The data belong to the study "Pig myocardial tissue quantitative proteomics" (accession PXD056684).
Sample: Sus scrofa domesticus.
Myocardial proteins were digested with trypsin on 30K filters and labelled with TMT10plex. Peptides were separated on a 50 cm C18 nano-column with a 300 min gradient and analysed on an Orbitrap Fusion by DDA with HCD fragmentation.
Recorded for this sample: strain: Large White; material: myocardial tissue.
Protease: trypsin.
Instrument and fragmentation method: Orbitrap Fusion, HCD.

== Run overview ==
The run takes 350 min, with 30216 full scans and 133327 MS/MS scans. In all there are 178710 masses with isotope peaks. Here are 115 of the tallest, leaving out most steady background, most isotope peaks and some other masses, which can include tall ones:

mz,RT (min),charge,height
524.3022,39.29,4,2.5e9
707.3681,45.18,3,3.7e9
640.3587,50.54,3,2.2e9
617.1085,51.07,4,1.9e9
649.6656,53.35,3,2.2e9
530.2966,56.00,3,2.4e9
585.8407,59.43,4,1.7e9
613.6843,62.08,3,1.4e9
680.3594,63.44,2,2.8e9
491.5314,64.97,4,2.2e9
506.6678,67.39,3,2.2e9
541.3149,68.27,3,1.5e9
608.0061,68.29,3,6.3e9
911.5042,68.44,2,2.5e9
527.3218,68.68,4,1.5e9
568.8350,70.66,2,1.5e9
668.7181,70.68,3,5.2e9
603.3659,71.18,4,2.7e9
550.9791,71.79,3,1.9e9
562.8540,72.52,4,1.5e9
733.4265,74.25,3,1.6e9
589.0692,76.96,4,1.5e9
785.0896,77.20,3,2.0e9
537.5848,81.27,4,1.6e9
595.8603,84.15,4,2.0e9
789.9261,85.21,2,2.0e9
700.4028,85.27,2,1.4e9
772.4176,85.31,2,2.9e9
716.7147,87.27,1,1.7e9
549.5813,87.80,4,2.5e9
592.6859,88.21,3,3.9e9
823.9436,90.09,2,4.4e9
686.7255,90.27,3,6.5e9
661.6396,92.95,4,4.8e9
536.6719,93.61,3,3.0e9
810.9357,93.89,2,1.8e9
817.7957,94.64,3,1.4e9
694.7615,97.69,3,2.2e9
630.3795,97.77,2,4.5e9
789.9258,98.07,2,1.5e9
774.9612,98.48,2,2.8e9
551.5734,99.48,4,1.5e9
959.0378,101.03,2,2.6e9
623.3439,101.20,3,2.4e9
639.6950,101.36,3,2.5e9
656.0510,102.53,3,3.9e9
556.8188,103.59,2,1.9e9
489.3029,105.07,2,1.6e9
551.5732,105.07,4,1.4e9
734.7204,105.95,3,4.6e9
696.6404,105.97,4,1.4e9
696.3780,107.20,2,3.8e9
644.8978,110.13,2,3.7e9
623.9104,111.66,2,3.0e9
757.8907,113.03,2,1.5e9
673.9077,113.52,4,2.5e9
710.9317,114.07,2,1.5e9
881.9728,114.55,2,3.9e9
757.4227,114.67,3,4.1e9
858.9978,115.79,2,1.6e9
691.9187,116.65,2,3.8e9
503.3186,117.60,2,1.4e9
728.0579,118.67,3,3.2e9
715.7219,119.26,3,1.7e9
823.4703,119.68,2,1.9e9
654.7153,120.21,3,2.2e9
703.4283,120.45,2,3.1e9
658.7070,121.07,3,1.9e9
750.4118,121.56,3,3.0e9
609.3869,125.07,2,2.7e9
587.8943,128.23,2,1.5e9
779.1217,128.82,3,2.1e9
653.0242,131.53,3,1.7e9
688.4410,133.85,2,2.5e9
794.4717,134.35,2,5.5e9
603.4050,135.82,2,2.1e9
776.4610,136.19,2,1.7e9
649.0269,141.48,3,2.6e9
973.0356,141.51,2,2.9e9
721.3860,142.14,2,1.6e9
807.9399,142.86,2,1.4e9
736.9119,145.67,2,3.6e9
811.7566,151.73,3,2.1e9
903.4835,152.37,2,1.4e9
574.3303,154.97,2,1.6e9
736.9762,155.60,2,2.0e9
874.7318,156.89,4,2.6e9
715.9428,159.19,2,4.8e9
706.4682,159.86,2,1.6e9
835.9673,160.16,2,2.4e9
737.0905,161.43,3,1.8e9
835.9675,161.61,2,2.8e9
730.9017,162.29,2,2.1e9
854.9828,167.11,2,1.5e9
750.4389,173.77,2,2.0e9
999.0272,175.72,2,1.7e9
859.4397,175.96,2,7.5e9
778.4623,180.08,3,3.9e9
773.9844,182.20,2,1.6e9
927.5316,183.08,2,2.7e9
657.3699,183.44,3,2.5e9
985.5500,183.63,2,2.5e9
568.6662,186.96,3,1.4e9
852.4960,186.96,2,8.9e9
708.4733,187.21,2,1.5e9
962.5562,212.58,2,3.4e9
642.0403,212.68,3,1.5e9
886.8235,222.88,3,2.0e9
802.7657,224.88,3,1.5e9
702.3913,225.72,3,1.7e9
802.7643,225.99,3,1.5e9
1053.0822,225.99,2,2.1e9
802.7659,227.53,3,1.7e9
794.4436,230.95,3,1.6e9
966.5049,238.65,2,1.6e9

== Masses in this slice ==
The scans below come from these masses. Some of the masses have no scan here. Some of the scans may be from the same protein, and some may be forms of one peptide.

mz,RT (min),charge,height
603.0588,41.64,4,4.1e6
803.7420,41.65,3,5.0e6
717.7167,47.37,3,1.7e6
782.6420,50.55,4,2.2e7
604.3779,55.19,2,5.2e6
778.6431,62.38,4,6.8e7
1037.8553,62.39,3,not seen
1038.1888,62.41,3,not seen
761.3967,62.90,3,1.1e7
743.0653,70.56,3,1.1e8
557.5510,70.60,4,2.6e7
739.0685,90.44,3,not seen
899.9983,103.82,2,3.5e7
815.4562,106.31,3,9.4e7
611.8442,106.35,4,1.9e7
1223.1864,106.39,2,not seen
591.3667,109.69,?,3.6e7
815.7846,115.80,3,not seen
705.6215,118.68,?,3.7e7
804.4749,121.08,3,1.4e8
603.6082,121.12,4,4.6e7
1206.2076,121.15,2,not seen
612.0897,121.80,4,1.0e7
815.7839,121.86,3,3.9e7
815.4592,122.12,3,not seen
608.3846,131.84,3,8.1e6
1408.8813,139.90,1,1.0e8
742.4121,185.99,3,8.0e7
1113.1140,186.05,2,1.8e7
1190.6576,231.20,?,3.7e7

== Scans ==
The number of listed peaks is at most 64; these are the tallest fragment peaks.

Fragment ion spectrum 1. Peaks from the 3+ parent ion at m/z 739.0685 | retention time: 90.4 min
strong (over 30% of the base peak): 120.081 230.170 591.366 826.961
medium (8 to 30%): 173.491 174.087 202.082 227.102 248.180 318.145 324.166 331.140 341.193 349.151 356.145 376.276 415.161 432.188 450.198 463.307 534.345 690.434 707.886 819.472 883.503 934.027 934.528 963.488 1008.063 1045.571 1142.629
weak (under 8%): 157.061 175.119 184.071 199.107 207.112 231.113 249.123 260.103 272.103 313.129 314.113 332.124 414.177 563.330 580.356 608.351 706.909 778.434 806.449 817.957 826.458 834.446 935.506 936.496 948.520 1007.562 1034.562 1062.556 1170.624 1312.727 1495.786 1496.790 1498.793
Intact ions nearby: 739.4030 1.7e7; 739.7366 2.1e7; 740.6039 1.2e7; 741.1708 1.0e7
Best candidate: NSFTIPSRPGIPEEVGASK[TMT6plex]
Confidence: 99%
Close rivals: none
From: Titin (A0A8D1CN76)
Fragment matches:
- y_14^2, 826.961
- y_4, 591.366
- F immonium, 120.081
- intact tag, 230.170
- b_4-18, 432.188
- y_16^2 M+1, 934.528
- y_2, 463.307
- b_2, 202.082
- y_16^2, 934.027
- y_8, 1045.571
- a_2, 174.087
- b_3, 349.151
- y_5, 690.434
- y_1, 376.276
- y_15^2, 883.503
- int. PEE, 356.145
- y_3, 534.345
- a_11, 1142.629
- b_3-18, 331.140
- int. PSR, 341.193
- int. PE, 227.102
- y_17^2 M+1, 1008.063
- b_4, 450.198
- y_6, 819.472
- y_14-18^2, 817.957
- int. FT-18, 231.113
- int. FT, 249.123
- int. PSRPGI, 608.351
- y_11, 1312.727
- int. PE-28, 199.107
- y_17^2, 1007.562
- b_3-17, 332.124
- y_7, 948.520
- b_11, 1170.624
- y_13^2, 778.434
- b_2-18, 184.071

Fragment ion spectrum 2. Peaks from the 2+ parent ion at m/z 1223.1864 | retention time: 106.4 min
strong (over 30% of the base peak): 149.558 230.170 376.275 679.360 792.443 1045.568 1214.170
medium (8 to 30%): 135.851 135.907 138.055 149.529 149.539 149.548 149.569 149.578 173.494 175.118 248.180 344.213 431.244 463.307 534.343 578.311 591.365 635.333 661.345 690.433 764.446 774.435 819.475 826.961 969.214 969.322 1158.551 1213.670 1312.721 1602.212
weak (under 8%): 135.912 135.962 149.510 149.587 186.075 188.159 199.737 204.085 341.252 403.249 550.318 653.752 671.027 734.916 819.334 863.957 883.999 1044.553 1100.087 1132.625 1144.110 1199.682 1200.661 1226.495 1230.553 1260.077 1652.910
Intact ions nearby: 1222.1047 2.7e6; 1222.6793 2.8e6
Best candidate: [TMT6plex]-NSFTIPSRPGIPEEVGASK[TMT6plex] selected as M+1
Confidence: 99%
Close rivals: none
From: Titin (A0A8D1CN76)
Fragment matches:
- intact tag, 230.170
- b_5, 792.443
- b_4, 679.360
- precursor-17^2, 1214.170
- y_1, 376.275
- y_8, 1045.568
- y_4, 591.365
- y_2, 463.307
- b_3, 578.311
- y_5, 690.433
- b_1, 344.213
- precursor-18^2, 1213.670
- b_5-18, 774.435
- y_11, 1312.721
- b_2, 431.244
- y_14^2, 826.961
- b_4-18, 661.345
- y_6, 819.475
- a_5, 764.446
- y_3, 534.343
- a_3, 550.318
- a_2, 403.249
- b_8, 1132.625
- y_14, 1652.910
- y_12^2, 734.916

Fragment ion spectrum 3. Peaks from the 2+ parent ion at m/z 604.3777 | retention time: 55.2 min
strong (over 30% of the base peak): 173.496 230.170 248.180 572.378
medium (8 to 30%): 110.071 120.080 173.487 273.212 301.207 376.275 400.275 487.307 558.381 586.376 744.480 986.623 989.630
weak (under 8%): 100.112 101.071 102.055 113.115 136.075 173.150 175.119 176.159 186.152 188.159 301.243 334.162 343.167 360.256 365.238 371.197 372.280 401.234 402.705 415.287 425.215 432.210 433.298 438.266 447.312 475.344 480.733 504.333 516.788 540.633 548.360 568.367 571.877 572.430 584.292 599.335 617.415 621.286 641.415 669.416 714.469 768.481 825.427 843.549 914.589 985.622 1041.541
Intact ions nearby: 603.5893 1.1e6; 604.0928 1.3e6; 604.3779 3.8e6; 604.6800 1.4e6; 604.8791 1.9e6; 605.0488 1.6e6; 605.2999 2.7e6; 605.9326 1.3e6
Best candidate: [TMT6plex]-AVSVM[Oxidation]VK[TMT6plex]
Confidence: 98%
Close rivals: none
From: Titin (A0A8D1CN76)
Fragment matches:
- precursor-64^2, 572.378
- intact tag, 230.170
- y_1, 376.275
- a_4, 558.381
- b_1, 301.207
- a_1, 273.212
- b_3, 487.307
- y_5-64, 744.480
- b_2, 400.275
- b_4, 586.376
- y_6-64, 843.549
- a_2, 372.280
- b_5-64, 669.416
- b_4-18, 568.367
- b_6-64, 768.481
- y_2, 475.344

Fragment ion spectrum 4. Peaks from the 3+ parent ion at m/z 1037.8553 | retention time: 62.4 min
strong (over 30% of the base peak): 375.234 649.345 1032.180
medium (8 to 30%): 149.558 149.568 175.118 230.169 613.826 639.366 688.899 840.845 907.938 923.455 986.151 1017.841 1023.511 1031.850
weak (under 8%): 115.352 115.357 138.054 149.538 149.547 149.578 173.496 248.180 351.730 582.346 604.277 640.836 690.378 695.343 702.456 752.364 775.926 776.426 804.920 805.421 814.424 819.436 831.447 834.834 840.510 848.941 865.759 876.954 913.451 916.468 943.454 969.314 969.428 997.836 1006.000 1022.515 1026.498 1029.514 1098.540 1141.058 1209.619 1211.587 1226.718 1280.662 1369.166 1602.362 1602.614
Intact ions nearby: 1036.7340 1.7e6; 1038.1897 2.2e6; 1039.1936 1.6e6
Best candidate: [TMT6plex]-ASEASRPMMAQNPVDAPGRPEVTDVTR
Confidence: 90%
Close rivals: none
From: Titin (A0A8D1CN76)
Fragment matches:
- y_12^2, 649.345
- precursor-17^3, 1032.180
- y_3, 375.234
- b_15^2, 907.938
- y_1, 175.118
- precursor-18^3, 1031.850
- intact tag, 230.169
- y_11^2, 613.826
- b_24^2, 1369.166
- y_8, 916.468
- b_12^2, 752.364
- y_12-17^2, 640.836
- b_6, 831.447
- y_6, 690.378
- y_15^2 M+1, 805.421
- b_16^2, 943.454
- y_15^2, 804.920
- y_21^2, 1141.058
- y_11-17, 1209.619
- b_6-17, 814.424
- y_12-17, 1280.662
- y_24^3, 865.759
- b_19^2, 1098.540
- b_21^2, 1211.587
- b_11^2, 695.343

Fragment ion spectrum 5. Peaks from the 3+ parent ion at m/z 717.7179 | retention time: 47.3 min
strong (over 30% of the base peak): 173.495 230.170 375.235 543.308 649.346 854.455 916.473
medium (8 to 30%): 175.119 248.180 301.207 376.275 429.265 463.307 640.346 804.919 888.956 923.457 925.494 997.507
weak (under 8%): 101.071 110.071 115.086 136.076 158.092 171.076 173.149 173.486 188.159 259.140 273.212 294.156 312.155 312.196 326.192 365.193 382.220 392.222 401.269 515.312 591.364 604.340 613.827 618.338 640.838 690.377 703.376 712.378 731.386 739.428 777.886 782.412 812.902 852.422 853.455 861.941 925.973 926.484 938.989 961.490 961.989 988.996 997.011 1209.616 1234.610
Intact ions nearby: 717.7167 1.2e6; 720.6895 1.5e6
Compared with scan 4, the neutral mass is about 960.41 Da lighter. Shared peaks include scan 4's y_1, y_3, y_6, y_8, y_11^2, y_12^2 and y_15^2. Moved by the same mass, divided by the ion's charge: that scan's b_19^2 to 618.338 (b_10^2 here), b_21^2 to 731.386 (b_12^2 here), b_24^2 to 888.956 (b_15^2 here).
Best candidate: [TMT6plex]-AQNPVDAPGRPEVTDVTR
Confidence: 99%
Close rivals: none
From: Titin (A0A8D1CN76)
Fragment matches:
- y_12^2, 649.346
- b_6, 854.455
- intact tag, 230.170
- b_3, 543.308
- y_3, 375.235
- y_8, 916.473
- b_15^2, 888.956
- y_1, 175.119
- b_2, 429.265
- b_7, 925.494
- b_1, 301.207
- y_15^2, 804.919
- y_12-18^2, 640.346
- a_1, 273.212
- int. APGR, 382.220
- a_3, 515.312
- y_6, 690.377
- y_11^2, 613.827
- y_12-17^2, 640.838
- y_16^2, 861.941
- y_2-17, 259.140
- b_10^2, 618.338
- b_5, 739.428
- y_17^2, 925.973
- b_12^2, 731.386
- int. PVD, 312.155
- y_1-17, 158.092
- y_11-17, 1209.616
- Q immonium, 101.071
- a_2, 401.269

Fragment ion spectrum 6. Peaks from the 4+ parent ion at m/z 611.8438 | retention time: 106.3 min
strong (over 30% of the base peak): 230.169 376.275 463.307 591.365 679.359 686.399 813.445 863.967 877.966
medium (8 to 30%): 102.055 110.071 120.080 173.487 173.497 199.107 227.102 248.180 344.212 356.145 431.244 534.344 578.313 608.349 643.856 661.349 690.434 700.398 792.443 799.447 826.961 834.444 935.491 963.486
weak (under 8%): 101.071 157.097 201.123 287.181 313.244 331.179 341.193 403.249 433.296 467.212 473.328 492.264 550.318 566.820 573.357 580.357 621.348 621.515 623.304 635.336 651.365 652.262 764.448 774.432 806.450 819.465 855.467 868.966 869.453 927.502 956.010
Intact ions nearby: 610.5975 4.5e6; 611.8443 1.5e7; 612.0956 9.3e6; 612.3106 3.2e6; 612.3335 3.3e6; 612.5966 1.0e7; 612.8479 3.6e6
Against scan 1, this peptide measures about 229.16 Da heavier. The peaks in common include scan 1's y_1, y_2, y_3, y_4, y_5 and y_14^2. Moved by the same mass: that scan's b_2 to 431.244, b_3 to 578.313, b_4 to 679.359.
Best candidate: [TMT6plex]-NSFTIPSRPGIPEEVGASK[TMT6plex]
Confidence: 99%
Close rivals: none
From: Titin (A0A8D1CN76)
Fragment matches:
- y_4, 591.365
- y_2, 463.307
- b_14^2, 877.966
- intact tag, 230.169
- y_1, 376.275
- b_13^2, 813.445
- b_4, 679.359
- b_11^2, 700.398
- b_5, 792.443
- y_3, 534.344
- int. PE, 227.102
- b_3, 578.313
- b_4-18, 661.349
- b_2, 431.244
- int. PEE, 356.145
- y_5, 690.434
- y_14^2, 826.961
- b_1, 344.212
- int. PSRPGI, 608.349
- E immonium, 102.055
- b_10^2, 643.856
- int. PE-28, 199.107
- F immonium, 120.080
- b_10-17^2, 635.336
- b_8^2, 566.820
- y_4-18, 573.357
- a_3, 550.318
- int. PSR, 341.193
- y_4-18^2, 287.181
- b_14-17^2, 869.453
- b_16^2, 956.010
- int. PGIPEE, 623.304
- int. VG, 157.097
- b_5-18, 774.432
- a_4, 651.365
- a_2, 403.249
- a_5, 764.448
- b_15^2, 927.502
- b_14-18^2, 868.966

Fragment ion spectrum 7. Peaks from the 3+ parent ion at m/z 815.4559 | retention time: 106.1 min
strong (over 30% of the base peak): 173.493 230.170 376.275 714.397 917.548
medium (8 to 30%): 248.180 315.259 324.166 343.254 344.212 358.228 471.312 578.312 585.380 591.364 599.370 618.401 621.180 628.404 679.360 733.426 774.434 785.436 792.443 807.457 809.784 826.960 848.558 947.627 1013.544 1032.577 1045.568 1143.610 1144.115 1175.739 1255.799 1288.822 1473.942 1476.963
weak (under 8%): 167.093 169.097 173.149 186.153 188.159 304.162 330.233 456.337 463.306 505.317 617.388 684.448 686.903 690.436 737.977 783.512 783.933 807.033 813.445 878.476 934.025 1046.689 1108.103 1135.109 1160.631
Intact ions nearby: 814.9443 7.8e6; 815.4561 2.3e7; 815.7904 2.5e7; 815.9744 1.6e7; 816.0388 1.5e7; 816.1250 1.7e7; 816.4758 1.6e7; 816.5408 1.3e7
The same neutral mass as scan 6, in a different charge state and at about the same time. Recurring here: that scan's b_4, b_5, b_13^2, y_1, y_2, y_4, y_5 and y_14^2.
Best candidate: [TMT6plex]-NSFTIPSRPGIPEEVGASK[TMT6plex]
Confidence: 99%
Close rivals: none
From: Titin (A0A8D1CN76)
Fragment matches:
- intact tag, 230.170
- y_1, 376.275
- y_4, 591.364
- b_5, 792.443
- b_4, 679.360
- y_8, 1045.568
- y_14^2, 826.960
- precursor-17^3, 809.784
- b_1, 344.212
- b_3, 578.312
- b_5-18, 774.434
- y_2, 463.306
- y_16^2, 934.025
- b_13^2, 813.445
- y_5, 690.436

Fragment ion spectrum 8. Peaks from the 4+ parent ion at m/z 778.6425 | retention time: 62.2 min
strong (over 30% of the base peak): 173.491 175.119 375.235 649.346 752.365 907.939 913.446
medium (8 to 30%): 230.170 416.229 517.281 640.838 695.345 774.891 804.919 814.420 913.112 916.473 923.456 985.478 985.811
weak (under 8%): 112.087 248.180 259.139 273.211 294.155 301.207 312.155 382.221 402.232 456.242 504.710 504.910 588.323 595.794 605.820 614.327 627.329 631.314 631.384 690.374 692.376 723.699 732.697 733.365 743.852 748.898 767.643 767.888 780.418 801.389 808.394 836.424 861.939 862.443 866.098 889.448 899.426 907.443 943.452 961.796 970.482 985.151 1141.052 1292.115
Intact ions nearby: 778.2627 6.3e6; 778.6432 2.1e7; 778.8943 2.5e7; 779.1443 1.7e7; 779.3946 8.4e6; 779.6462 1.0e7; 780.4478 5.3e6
Same neutral mass as scan 4, in a different charge state and at about the same time. The peaks in common include scan 4's b_16^2, y_1, y_3, y_6, y_8, y_12^2, y_15^2 and y_21^2.
Best candidate: [TMT6plex]-ASEASRPMMAQNPVDAPGRPEVTDVTR
Confidence: 99%
Close rivals: none
From: Titin (A0A8D1CN76)
Fragment matches:
- y_12^2, 649.346
- b_15^2, 907.939
- b_24^3 M+1, 913.446
- y_3, 375.235
- b_12^2, 752.365
- y_1, 175.119
- y_8, 916.473
- intact tag, 230.170
- b_24^3, 913.112
- b_11^2, 695.345
- y_15^2, 804.919
- b_6^2, 416.229
- b_6-17, 814.420
- b_3, 517.281
- y_12-17^2, 640.838
- b_7-17^2, 456.242
- int. PVD, 312.155
- b_16^2, 943.452
- y_16^2 M+1, 862.443
- y_21^2, 1141.052
- y_2-17, 259.139
- b_15-17^2, 899.426
- R-17 immonium, 112.087
- b_10^2, 631.314
- b_1, 301.207
- b_19^3, 732.697
- a_1, 273.211
- y_6, 690.374
- y_16^2, 861.939
- b_9^2, 595.794
- int. APGR, 382.221
- b_4, 588.323
- b_12-17^2, 743.852

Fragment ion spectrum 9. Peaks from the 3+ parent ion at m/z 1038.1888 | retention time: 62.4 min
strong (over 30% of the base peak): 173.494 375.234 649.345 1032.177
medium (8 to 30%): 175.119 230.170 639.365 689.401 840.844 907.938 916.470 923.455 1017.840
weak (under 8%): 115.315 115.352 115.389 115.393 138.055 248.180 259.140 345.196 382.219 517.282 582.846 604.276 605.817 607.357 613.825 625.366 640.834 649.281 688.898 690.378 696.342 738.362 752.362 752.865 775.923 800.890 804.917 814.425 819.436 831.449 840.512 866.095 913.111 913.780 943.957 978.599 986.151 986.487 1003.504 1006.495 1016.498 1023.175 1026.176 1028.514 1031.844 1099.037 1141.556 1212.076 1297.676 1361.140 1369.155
Best candidate: [TMT6plex]-ASEASRPMMAQNPVDAPGRPEVTDVTR selected as M+1
Confidence: 90%
Close rivals: none
From: Titin (A0A8D1CN76)
Fragment matches:
- y_12^2, 649.345
- precursor-17^3, 1032.177
- y_3, 375.234
- y_1, 175.119
- intact tag, 230.170
- b_15^2, 907.938
- y_8, 916.470
- precursor-18^3, 1031.844
- b_24^2, 1369.155
- b_12^2 M+1, 752.865
- int. APGR, 382.219
- b_3, 517.282
- b_13^2, 800.890
- y_12-17^2, 640.834
- b_12^2, 752.362
- y_2-17, 259.140
- b_6-17, 814.425
- y_11^2, 613.825
- y_6, 690.378
- y_15^2, 804.917
- b_6, 831.449
- y_12, 1297.676

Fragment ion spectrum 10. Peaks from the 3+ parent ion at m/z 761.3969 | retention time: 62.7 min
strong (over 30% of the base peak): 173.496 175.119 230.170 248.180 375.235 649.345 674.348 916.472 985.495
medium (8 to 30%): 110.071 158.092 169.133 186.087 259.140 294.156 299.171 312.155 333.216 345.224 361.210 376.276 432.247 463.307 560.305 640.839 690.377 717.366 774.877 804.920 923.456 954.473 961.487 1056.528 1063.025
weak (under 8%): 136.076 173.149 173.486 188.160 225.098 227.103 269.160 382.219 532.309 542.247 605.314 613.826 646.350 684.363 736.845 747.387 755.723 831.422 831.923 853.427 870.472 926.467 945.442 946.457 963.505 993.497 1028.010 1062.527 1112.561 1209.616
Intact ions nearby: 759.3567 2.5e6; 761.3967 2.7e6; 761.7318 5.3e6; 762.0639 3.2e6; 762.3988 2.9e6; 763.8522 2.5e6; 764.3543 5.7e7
Against scan 5, the neutral mass is about 131.04 Da heavier. The peaks in common include scan 5's y_1, y_3, y_6, y_8, y_11^2, y_12^2 and y_15^2. Shifted by that mass: that scan's b_1 to 432.247 (b_2 here), b_2 to 560.305 (b_3 here), b_3 to 674.348 (b_4 here), b_5 to 870.472 (b_6 here), b_6 to 985.495 (b_7 here).
Best candidate: [TMT6plex]-MAQNPVDAPGRPEVTDVTR
Confidence: 99%
Close rivals: none
From: Titin (A0A8D1CN76)
Fragment matches:
- y_12^2, 649.345
- intact tag, 230.170
- b_4, 674.348
- y_1, 175.119
- y_3, 375.235
- b_7, 985.495
- y_8, 916.472
- b_3, 560.305
- b_16^2, 954.473
- b_1, 361.210
- b_2, 432.247
- y_1-17, 158.092
- int. PVD, 312.155
- b_8, 1056.528
- y_18^2, 961.487
- a_1, 333.216
- y_15^2, 804.920
- y_2-17, 259.140
- y_6, 690.377
- a_4, 646.350
- y_14-18^2, 747.387
- y_11-17, 1209.616
- y_11^2, 613.826
- a_3, 532.309
- int. PE, 227.103
- y_11-17^2, 605.314
- precursor-17^3, 755.723
- b_6, 870.472
- y_10-17, 1112.561
- int. APGR, 382.219
- int. PEVTD, 542.247

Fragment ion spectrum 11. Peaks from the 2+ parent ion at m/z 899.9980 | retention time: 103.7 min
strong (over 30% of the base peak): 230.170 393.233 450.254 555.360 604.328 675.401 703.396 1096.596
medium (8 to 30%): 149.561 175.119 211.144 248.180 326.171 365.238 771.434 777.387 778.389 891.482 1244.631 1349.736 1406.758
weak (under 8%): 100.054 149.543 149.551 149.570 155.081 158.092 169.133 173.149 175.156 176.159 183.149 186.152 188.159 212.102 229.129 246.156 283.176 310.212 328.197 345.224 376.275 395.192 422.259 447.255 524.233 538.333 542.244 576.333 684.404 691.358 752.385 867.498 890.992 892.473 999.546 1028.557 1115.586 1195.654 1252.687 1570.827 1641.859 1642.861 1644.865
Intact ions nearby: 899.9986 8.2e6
Best candidate: [TMT6plex]-YGPGVPVESEPIVAR
Confidence: 99%
Close rivals: none
From: Titin (A0A8D1CN76)
Fragment matches:
- intact tag, 230.170
- b_5, 703.396
- y_10, 1096.596
- a_5, 675.401
- y_5, 555.360
- b_1, 393.233
- b_4, 604.328
- b_2, 450.254
- a_1, 365.238
- y_1, 175.119
- y_7, 771.434
- y_14, 1406.758
- b_10, 1244.631
- y_13, 1349.736
- int. PVE, 326.171
- int. PI, 211.144
- precursor-17^2, 891.482
- int. PVESE, 542.244
- int. PI-28, 183.149
- b_8, 1028.557
- precursor-18^2, 890.992
- y_5-17, 538.333
- int. PIV, 310.212
- y_3-17, 328.197
- a_4, 576.333
- y_3, 345.224
- int. GPG, 212.102
- y_2-17, 229.129
- y_11, 1195.654
- y_9, 999.546
- int. GP, 155.081
- b_9, 1115.586
- y_2, 246.156
- a_2, 422.259
- y_6, 684.404
- y_1-17, 158.092
- y_12, 1252.687

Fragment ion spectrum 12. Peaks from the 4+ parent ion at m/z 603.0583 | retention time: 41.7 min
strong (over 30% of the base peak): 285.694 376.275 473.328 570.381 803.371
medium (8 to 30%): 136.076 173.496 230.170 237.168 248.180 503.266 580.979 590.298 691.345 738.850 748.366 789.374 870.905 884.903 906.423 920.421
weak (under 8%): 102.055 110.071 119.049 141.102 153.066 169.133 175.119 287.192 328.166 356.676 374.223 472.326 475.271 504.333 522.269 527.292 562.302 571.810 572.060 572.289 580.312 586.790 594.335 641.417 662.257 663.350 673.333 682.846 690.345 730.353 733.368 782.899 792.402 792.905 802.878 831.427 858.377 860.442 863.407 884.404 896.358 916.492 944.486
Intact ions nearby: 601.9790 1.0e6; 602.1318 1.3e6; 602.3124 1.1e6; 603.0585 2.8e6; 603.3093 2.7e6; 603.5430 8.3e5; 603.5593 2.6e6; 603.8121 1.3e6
Best candidate: [TMT6plex]-GSESTGPVTC[Carbamidomethyl]RDEYAPPK[TMT6plex]
Confidence: 99%
Close rivals: none
From: Titin (A0A8D1CN76)
Fragment matches:
- y_2, 473.328
- y_3^2, 285.694
- b_13^2, 803.371
- y_1, 376.275
- y_3, 570.381
- intact tag, 230.170
- Y immonium, 136.076
- b_6, 748.366
- b_14^2, 884.903
- y_2^2, 237.168
- b_12^2, 738.850
- b_3, 503.266
- b_15^2, 920.421
- b_4, 590.298
- b_5, 691.345
- y_10^2, 733.368
- a_5, 663.350
- b_8, 944.486
- b_2, 374.223
- b_4-18, 572.289
- y_12^2, 831.427
- b_6-18, 730.353
- a_3, 475.271
- b_5-18, 673.333
- y_11^2, 782.899
- a_4, 562.302
- b_1, 287.192
- y_4, 641.417
- E immonium, 102.055
- y_11^3, 522.269
- y_6-17, 916.492
- y_9^2, 682.846

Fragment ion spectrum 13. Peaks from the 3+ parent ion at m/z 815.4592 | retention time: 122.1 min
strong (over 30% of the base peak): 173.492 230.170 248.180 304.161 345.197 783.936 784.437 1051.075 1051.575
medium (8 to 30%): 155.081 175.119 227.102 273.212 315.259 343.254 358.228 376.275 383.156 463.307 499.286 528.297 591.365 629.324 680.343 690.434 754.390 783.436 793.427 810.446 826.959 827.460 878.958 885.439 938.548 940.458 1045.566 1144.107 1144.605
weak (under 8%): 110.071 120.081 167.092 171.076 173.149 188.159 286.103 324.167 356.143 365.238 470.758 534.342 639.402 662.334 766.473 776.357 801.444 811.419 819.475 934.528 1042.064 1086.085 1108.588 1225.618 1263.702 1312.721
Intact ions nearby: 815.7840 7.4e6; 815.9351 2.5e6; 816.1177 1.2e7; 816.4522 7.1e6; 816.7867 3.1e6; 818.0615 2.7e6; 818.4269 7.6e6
Same neutral mass as scan 6, at another charge, but 16 min later. Recurring here: that scan's y_1, y_2, y_3, y_4, y_5 and y_14^2.
Best candidate: [TMT6plex]-NSFTIPSRPGIPEEVGASK[TMT6plex]
Confidence: 99%
Close rivals: none
From: Titin (A0A8D1CN76)
Fragment matches:
- intact tag, 230.170
- y_18^2 M+1, 1051.575
- y_18^2, 1051.075
- y_1, 376.275
- y_8, 1045.566
- y_14^2 M+1, 827.460
- y_4, 591.365
- y_2, 463.307
- y_14^2, 826.959
- y_5, 690.434
- b_4-17, 662.334
- y_18-18^2, 1042.064
- F immonium, 120.081
- y_3, 534.342
- y_6, 819.475
- y_11, 1312.721

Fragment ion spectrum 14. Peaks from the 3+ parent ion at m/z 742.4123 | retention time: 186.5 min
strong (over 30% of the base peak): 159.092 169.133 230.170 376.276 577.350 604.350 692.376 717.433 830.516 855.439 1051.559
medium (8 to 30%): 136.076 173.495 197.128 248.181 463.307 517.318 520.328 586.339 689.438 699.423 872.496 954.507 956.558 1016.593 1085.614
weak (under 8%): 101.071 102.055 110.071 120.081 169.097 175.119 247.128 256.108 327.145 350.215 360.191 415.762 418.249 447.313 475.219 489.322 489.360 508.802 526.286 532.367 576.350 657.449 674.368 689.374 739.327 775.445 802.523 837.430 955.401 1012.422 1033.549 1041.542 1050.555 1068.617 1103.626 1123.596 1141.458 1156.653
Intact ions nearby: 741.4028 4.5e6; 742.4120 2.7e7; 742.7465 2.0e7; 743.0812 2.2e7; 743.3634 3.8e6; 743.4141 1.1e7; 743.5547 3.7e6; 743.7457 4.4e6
Best candidate: [TMT6plex]-STVSLIWSAPVYDGGSK[TMT6plex]
Confidence: 99%
Close rivals: none
From: Titin (A0A8D1CN76)
Fragment matches:
- b_5, 717.433
- b_6, 830.516
- y_4, 577.350
- int. PV-28, 169.133
- W immonium, 159.092
- y_8, 1051.559
- y_6, 855.439
- b_4, 604.350
- intact tag, 230.170
- y_1, 376.276
- y_5, 692.376
- int. PV, 197.128
- b_5-18, 699.423
- b_4-18, 586.339
- y_2, 463.307
- b_3, 517.318
- y_3, 520.328
- y_7, 954.507
- Y immonium, 136.076
- a_5, 689.438
- b_7, 1016.593
- b_8-18, 1085.614
- b_2, 418.249
- int. PVYD, 475.219
- y_8^2, 526.286
- b_8, 1103.626
- b_9-18, 1156.653
- a_6, 802.523
- int. AP, 169.097
- y_8-18, 1033.549
- y_6-18, 837.430
- y_5-18, 674.368
- a_3, 489.322
- int. PVY, 360.191

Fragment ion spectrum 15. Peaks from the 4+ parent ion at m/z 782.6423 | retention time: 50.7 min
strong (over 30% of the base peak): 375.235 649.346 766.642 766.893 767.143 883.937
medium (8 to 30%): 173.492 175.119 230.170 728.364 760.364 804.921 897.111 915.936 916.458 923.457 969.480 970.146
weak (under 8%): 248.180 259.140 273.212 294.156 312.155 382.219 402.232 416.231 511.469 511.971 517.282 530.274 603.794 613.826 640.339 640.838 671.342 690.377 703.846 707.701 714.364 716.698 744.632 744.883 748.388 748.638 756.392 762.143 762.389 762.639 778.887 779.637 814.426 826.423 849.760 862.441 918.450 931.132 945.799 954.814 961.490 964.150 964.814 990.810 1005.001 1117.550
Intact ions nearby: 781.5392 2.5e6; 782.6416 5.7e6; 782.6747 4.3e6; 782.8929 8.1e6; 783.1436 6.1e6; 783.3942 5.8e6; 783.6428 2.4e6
Compared with scan 4, this peptide measures about 16.00 Da heavier. Recurring here: scan 4's y_1, y_3, y_6, y_11^2, y_12^2 and y_15^2. Shifted by that mass, divided by the ion's charge: that scan's b_12^2 to 760.364, b_15^2 to 915.936.
Best candidate: [TMT6plex]-ASEASRPMM[Oxidation]AQNPVDAPGRPEVTDVTR
Confidence: 80%
Close rivals: [TMT6plex]-ASEASRPM[Oxidation]MAQNPVDAPGRPEVTDVTR, 10%
From: Titin (A0A8D1CN76)
Fragment matches under the best match:
- precursor-64^4 M+1, 766.893
- y_12^2, 649.346
- precursor-64^4 M+2, 767.143
- precursor-64^4, 766.642
- y_3, 375.235
- y_1, 175.119
- b_12^2, 760.364
- b_15^2, 915.936
- y_15^2, 804.921
- intact tag, 230.170
- b_6-17, 814.426
- y_12-17^2, 640.838
- b_24^3, 918.450
- b_3, 517.282
- y_12-18^2, 640.339
- int. PVD, 312.155
- y_18^2, 961.490
- int. APGR, 382.219
- y_2-17, 259.140
- b_6^2, 416.231
- a_1, 273.212
- b_8^2, 530.274
- y_6, 690.377
- y_11^2, 613.826
- b_9^2, 603.794
- y_14^2, 756.392

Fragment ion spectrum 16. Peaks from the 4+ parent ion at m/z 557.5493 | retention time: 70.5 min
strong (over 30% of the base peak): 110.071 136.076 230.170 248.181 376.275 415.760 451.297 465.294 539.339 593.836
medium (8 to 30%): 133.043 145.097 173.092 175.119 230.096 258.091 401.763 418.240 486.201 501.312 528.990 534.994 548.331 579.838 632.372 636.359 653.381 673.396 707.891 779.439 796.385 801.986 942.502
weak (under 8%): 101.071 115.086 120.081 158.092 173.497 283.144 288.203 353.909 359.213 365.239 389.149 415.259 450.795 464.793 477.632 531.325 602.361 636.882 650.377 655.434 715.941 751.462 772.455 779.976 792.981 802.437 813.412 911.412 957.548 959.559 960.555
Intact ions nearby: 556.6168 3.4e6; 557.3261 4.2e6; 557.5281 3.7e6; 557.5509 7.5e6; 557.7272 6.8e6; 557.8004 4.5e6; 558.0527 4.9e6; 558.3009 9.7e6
Best candidate: [TMT6plex]-ENK[TMT6plex]VPC[Carbamidomethyl]LDC[Carbamidomethyl]NYK[TMT6plex]
Confidence: 99%
Close rivals: none
From: Titin (A0A8D1CN76)
Fragment matches:
- b_4^2, 465.294
- b_3^2, 415.760
- y_1, 376.275
- Y immonium, 136.076
- intact tag, 230.170
- b_6^2, 593.836
- y_2, 539.339
- b_8^2, 707.891
- y_3, 653.381
- int. PC[Carbamidomethyl]LD, 486.201
- y_3-17, 636.359
- C(cam) immonium, 133.043
- y_4-17, 796.385
- b_1, 359.213
- y_4, 813.412
- y_5-17, 911.412
- int. C[Carbamidomethyl]LD, 389.149
- b_7^2, 650.377

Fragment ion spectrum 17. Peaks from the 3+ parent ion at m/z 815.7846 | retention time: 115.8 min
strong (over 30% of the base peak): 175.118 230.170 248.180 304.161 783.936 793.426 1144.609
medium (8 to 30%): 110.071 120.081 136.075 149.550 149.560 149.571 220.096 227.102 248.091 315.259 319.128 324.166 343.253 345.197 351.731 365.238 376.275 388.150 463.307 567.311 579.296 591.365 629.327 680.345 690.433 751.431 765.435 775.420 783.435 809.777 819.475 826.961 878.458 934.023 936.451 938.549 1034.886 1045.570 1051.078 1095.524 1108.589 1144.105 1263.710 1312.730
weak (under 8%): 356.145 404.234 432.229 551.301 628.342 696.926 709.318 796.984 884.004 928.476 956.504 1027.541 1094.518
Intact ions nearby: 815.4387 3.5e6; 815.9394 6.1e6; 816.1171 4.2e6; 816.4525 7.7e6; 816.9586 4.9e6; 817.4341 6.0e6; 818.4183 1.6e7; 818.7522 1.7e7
Compared with scan 13, the neutral mass is about 0.98 Da heavier. Shared peaks include scan 13's y_2, y_4, y_5, y_6, y_8, y_11, y_14^2 and y_18^2.
Best candidate: [TMT6plex]-N[Deamidated]SFTIPSRPGIPEEVGASK[TMT6plex]
Confidence: 99%
Close rivals: none
From: Titin (A0A8D1CN76)
Fragment matches:
- intact tag, 230.170
- b_5, 793.426
- b_4, 680.345
- y_1, 376.275
- b_1, 345.197
- y_4, 591.365
- y_8, 1045.570
- y_14^2, 826.961
- y_18^2, 1051.078
- b_14^2, 878.458
- y_5, 690.433
- b_5-18, 775.420
- b_8^2, 567.311
- y_6, 819.475
- F immonium, 120.081
- y_2, 463.307
- b_3, 579.296
- precursor-18^3, 809.777
- y_16^2, 934.023
- y_11, 1312.730
- a_5, 765.435
- int. PEE, 356.145
- a_2, 404.234
- b_16^2, 956.504
- b_2, 432.229
- a_3, 551.301

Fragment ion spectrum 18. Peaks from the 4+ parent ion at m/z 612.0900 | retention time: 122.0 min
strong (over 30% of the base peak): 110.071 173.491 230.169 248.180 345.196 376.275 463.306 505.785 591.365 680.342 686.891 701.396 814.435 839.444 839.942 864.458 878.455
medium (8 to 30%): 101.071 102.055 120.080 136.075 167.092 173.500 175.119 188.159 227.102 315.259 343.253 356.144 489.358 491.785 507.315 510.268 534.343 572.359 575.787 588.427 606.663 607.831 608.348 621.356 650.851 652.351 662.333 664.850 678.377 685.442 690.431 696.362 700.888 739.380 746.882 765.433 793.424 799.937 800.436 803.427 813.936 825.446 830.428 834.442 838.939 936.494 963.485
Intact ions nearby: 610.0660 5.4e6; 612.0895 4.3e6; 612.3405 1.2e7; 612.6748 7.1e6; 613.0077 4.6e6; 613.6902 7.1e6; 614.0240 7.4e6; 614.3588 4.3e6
The same neutral mass as scan 17, at another charge, but 6 min later. The peaks in common include scan 17's b_1, b_4, b_5, b_14^2, y_1, y_2, y_4 and y_5.
Best candidate: [TMT6plex]-N[Deamidated]SFTIPSRPGIPEEVGASK[TMT6plex]
Confidence: 99%
Close rivals: none
From: Titin (A0A8D1CN76)
Fragment matches:
- y_4, 591.365
- intact tag, 230.169
- y_2, 463.306
- y_1, 376.275
- b_1, 345.196
- b_14^2, 878.455
- b_13^2 M+1, 814.435
- b_11^2 M+1, 701.396
- b_4, 680.342
- b_11^2, 700.888
- b_4-18, 662.333
- b_13^2, 813.936
- y_3, 534.343
- F immonium, 120.080
- int. PEE, 356.144
- y_5, 690.431
- E immonium, 102.055
- a_5, 765.433
- int. PSRPGI, 608.348
- precursor-17^4, 607.831
- b_5, 793.424
- a_4, 652.351

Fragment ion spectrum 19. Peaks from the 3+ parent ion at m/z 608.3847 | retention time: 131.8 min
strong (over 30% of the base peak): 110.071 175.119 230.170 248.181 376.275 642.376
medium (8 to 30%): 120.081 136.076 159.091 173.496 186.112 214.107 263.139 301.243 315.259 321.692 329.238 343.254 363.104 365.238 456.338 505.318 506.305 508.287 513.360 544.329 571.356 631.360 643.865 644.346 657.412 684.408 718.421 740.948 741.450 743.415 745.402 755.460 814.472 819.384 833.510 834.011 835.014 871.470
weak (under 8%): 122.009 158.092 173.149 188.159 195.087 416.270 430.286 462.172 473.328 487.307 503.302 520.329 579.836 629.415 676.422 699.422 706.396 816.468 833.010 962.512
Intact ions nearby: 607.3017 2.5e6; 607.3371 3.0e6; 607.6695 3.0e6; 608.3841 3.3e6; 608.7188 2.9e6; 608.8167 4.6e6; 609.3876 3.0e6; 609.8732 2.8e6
Best candidate: [TMT6plex]-IIGYWVEK[TMT6plex]K[TMT6plex]
Confidence: 90%
Close rivals: [TMT6plex]-IIGYWVK[TMT6plex]EK[TMT6plex], 10%
From: Titin (A0A8D1CN76)
Fragment matches under the best match:
- intact tag, 230.170
- y_1, 376.275
- b_1, 343.254
- a_1, 315.259
- Y immonium, 136.076
- y_8^2 M+1, 741.450
- y_8^2, 740.948
- b_3, 513.360
- b_2, 456.338
- W immonium, 159.091
- y_7^2, 684.408
- b_4, 676.422
Probable co-eluting peptide: [TMT6plex]-VSSQNIQDFPSVLR/3 at m/z 607.00, with y_1 175.119, b_2 416.270, b_3 503.302, y_5 571.356, b_4 631.360, y_6 718.421, b_5 745.402

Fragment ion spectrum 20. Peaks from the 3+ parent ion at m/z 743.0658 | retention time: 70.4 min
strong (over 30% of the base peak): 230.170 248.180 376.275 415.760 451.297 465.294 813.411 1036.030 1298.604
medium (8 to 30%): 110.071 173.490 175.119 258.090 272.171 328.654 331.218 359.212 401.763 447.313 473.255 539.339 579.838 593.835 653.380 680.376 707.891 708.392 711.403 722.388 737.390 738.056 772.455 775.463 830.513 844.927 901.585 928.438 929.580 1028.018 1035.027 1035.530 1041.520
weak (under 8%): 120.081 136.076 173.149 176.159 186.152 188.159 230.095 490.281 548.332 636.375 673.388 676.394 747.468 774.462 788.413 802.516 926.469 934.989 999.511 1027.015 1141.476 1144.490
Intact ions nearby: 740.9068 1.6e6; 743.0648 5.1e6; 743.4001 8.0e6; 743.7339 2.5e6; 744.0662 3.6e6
The same neutral mass as scan 16, in a different charge state and at about the same time. Shared peaks include that scan's b_3^2, b_4^2, b_6^2, b_8^2, y_1, y_2, y_3 and y_4.
Best candidate: [TMT6plex]-ENK[TMT6plex]VPC[Carbamidomethyl]LDC[Carbamidomethyl]NYK[TMT6plex]
Confidence: 99%
Close rivals: none
From: Titin (A0A8D1CN76)
Fragment matches:
- intact tag, 230.170
- y_1, 376.275
- b_4^2, 465.294
- b_3^2, 415.760
- y_4, 813.411
- y_8, 1298.604
- b_8^2 M+1, 708.392
- b_8^2, 707.891
- b_4, 929.580
- y_2, 539.339
- b_3, 830.513
- y_5, 928.438
- b_1, 359.212
- b_6^2, 593.835
- precursor-17^3, 737.390
- a_4, 901.585
- b_10^2, 844.927
- y_6, 1041.520
- a_1, 331.218
- y_3, 653.380
- b_2, 473.255
- y_11^2, 934.989
- a_3, 802.516
- Y immonium, 136.076

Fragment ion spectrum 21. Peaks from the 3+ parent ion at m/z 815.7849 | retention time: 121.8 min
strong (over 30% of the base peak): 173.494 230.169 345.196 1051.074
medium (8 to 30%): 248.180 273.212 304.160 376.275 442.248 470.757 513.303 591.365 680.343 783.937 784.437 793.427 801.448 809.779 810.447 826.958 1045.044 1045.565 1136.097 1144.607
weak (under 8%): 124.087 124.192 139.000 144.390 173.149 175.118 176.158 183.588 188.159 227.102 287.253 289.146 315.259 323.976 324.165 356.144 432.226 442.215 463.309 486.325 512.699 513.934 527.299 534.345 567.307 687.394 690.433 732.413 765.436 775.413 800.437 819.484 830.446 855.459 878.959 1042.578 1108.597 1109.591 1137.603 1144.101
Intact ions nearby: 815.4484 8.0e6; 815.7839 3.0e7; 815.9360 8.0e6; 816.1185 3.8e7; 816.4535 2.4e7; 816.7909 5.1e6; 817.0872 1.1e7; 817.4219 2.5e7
Same precursor as scan 17, but 6 min later. The peaks in common include scan 17's y_1, y_2, y_4, y_5, y_6, y_8, y_14^2 and y_18^2.
Best candidate: [TMT6plex]-N[Deamidated]SFTIPSRPGIPEEVGASK[TMT6plex]
Confidence: 99%
Close rivals: none
From: Titin (A0A8D1CN76)
Fragment matches:
- b_1, 345.196
- intact tag, 230.169
- y_18^2, 1051.074
- y_1, 376.275
- y_8, 1045.565
- b_5, 793.427
- y_4, 591.365
- y_14^2, 826.958
- precursor-18^3, 809.779
- b_4, 680.343
- y_6, 819.484
- y_5, 690.433
- b_8^2, 567.307
- int. PEE, 356.144
- y_2, 463.309
- b_2, 432.226
- a_5, 765.436
- y_3, 534.345
- b_5-18, 775.413

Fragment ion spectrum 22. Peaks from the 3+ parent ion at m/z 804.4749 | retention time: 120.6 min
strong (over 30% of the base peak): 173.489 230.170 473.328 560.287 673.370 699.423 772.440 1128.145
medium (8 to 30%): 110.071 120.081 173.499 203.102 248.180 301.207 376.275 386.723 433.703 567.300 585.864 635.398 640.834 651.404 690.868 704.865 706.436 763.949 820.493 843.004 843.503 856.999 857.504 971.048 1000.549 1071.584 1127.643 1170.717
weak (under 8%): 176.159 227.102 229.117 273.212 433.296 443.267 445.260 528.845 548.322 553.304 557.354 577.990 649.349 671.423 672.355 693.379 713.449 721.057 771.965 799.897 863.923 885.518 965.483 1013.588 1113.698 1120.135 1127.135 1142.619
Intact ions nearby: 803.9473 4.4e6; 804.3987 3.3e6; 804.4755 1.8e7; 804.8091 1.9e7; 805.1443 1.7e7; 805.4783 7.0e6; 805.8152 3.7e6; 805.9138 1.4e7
Best candidate: [TMT6plex]-AGSDLVLDAAVGGK[TMT6plex]PEPK[TMT6plex]
Confidence: 99%
Close rivals: none
From: Titin (A0A8D1CN76)
Fragment matches:
- intact tag, 230.170
- y_2, 473.328
- y_4, 699.423
- b_4, 560.287
- b_6, 772.440
- b_5, 673.370
- b_8, 1000.549
- b_14^2 M+1, 857.504
- y_10^2, 706.436
- y_1, 376.275
- b_14^2, 856.999
- y_7^2, 585.864
- b_9, 1071.584
- y_7, 1170.717
- y_8^2, 635.398
- y_12^2, 820.493
- y_11^2, 763.949
- b_1, 301.207
- a_1, 273.212
- y_6^2, 557.354
- y_5^2, 528.845
- b_10, 1142.619
- b_3, 445.260
- b_7, 885.518
- y_6, 1113.698
- int. DL, 229.117
- int. PE, 227.102

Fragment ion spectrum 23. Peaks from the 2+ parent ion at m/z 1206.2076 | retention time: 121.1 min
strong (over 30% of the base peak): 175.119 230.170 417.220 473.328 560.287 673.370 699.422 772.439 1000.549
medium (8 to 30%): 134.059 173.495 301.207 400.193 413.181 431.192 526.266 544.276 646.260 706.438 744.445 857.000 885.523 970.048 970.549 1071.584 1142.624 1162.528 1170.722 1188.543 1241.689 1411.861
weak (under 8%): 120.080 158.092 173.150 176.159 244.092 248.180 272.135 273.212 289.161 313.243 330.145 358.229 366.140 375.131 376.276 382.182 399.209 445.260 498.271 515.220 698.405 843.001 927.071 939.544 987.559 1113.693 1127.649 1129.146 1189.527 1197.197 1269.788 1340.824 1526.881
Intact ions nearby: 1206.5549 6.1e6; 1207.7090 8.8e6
The same neutral mass as scan 22, in a different charge state. Shared peaks include scan 22's b_10, b_14^2, y_1, y_2, y_4, y_6, y_7 and y_10^2.
Best candidate: [TMT6plex]-AGSDLVLDAAVGGK[TMT6plex]PEPK[TMT6plex]
Confidence: 99%
Close rivals: none
From: Titin (A0A8D1CN76)
Fragment matches:
- y_2, 473.328
- b_4, 560.287
- intact tag, 230.170
- y_4, 699.422
- b_8, 1000.549
- b_6, 772.439
- b_5, 673.370
- y_7, 1170.722
- b_14^2, 857.000
- b_9, 1071.584
- b_7, 885.523
- y_10^2, 706.438
- b_16^2 M+1, 970.549
- b_10, 1142.624
- b_1, 301.207
- y_10, 1411.861
- a_6, 744.445
- b_16^2, 970.048
- b_11, 1241.689
- b_2, 358.229
- y_1, 376.276
- precursor-18^2, 1197.197
- y_9, 1340.824
- b_3, 445.260
- a_1, 273.212
- y_6, 1113.693
- y_11, 1526.881
- y_8, 1269.788

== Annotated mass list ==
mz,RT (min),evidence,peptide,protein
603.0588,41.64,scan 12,[TMT6plex]-GSESTGPVTC[Carbamidomethyl]RDEYAPPK[TMT6plex],Titin (A0A8D1CN76)
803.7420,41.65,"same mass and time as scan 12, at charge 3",[TMT6plex]-GSESTGPVTC[Carbamidomethyl]RDEYAPPK[TMT6plex],Titin (A0A8D1CN76)
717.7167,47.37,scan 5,[TMT6plex]-AQNPVDAPGRPEVTDVTR,Titin (A0A8D1CN76)
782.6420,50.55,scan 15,[TMT6plex]-ASEASRPMM[Oxidation]AQNPVDAPGRPEVTDVTR (site uncertain),Titin (A0A8D1CN76)
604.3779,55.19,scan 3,[TMT6plex]-AVSVM[Oxidation]VK[TMT6plex],Titin (A0A8D1CN76)
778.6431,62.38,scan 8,[TMT6plex]-ASEASRPMMAQNPVDAPGRPEVTDVTR,Titin (A0A8D1CN76)
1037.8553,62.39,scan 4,[TMT6plex]-ASEASRPMMAQNPVDAPGRPEVTDVTR,Titin (A0A8D1CN76)
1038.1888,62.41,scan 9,[TMT6plex]-ASEASRPMMAQNPVDAPGRPEVTDVTR selected as M+1,Titin (A0A8D1CN76)
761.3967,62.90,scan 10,[TMT6plex]-MAQNPVDAPGRPEVTDVTR,Titin (A0A8D1CN76)
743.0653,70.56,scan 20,[TMT6plex]-ENK[TMT6plex]VPC[Carbamidomethyl]LDC[Carbamidomethyl]NYK[TMT6plex],Titin (A0A8D1CN76)
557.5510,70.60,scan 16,[TMT6plex]-ENK[TMT6plex]VPC[Carbamidomethyl]LDC[Carbamidomethyl]NYK[TMT6plex],Titin (A0A8D1CN76)
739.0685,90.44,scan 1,NSFTIPSRPGIPEEVGASK[TMT6plex],Titin (A0A8D1CN76)
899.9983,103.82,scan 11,[TMT6plex]-YGPGVPVESEPIVAR,Titin (A0A8D1CN76)
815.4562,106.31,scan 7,[TMT6plex]-NSFTIPSRPGIPEEVGASK[TMT6plex],Titin (A0A8D1CN76)
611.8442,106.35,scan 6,[TMT6plex]-NSFTIPSRPGIPEEVGASK[TMT6plex],Titin (A0A8D1CN76)
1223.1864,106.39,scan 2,[TMT6plex]-NSFTIPSRPGIPEEVGASK[TMT6plex] selected as M+1,Titin (A0A8D1CN76)
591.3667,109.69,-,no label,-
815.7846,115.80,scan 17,[TMT6plex]-N[Deamidated]SFTIPSRPGIPEEVGASK[TMT6plex],Titin (A0A8D1CN76)
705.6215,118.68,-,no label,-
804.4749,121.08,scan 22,[TMT6plex]-AGSDLVLDAAVGGK[TMT6plex]PEPK[TMT6plex],Titin (A0A8D1CN76)
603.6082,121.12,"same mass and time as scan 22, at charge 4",[TMT6plex]-AGSDLVLDAAVGGK[TMT6plex]PEPK[TMT6plex],Titin (A0A8D1CN76)
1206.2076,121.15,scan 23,[TMT6plex]-AGSDLVLDAAVGGK[TMT6plex]PEPK[TMT6plex],Titin (A0A8D1CN76)
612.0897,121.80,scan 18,[TMT6plex]-N[Deamidated]SFTIPSRPGIPEEVGASK[TMT6plex],Titin (A0A8D1CN76)
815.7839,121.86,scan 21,[TMT6plex]-N[Deamidated]SFTIPSRPGIPEEVGASK[TMT6plex],Titin (A0A8D1CN76)
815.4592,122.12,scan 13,[TMT6plex]-NSFTIPSRPGIPEEVGASK[TMT6plex],Titin (A0A8D1CN76)
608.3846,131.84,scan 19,[TMT6plex]-IIGYWVEK[TMT6plex]K[TMT6plex],Titin (A0A8D1CN76)
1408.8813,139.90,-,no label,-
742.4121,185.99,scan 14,[TMT6plex]-STVSLIWSAPVYDGGSK[TMT6plex],Titin (A0A8D1CN76)
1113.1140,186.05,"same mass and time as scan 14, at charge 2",[TMT6plex]-STVSLIWSAPVYDGGSK[TMT6plex],Titin (A0A8D1CN76)
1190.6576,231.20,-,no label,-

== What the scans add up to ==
- Scans 1, 2, 3, 4, 5, 6, 7, 8, 9, 10, 11, 12, 13, 14, 15, 16, 17, 18, 19, 20, 21, 22 and 23: 11 peptides of Titin (A0A8D1CN76). These scans cover residues 22469-22477, 22487-22498, 22523-22566, 22625-22642, 22658-22675, 22727-22733 and 22817-22850 of its 27023 residues.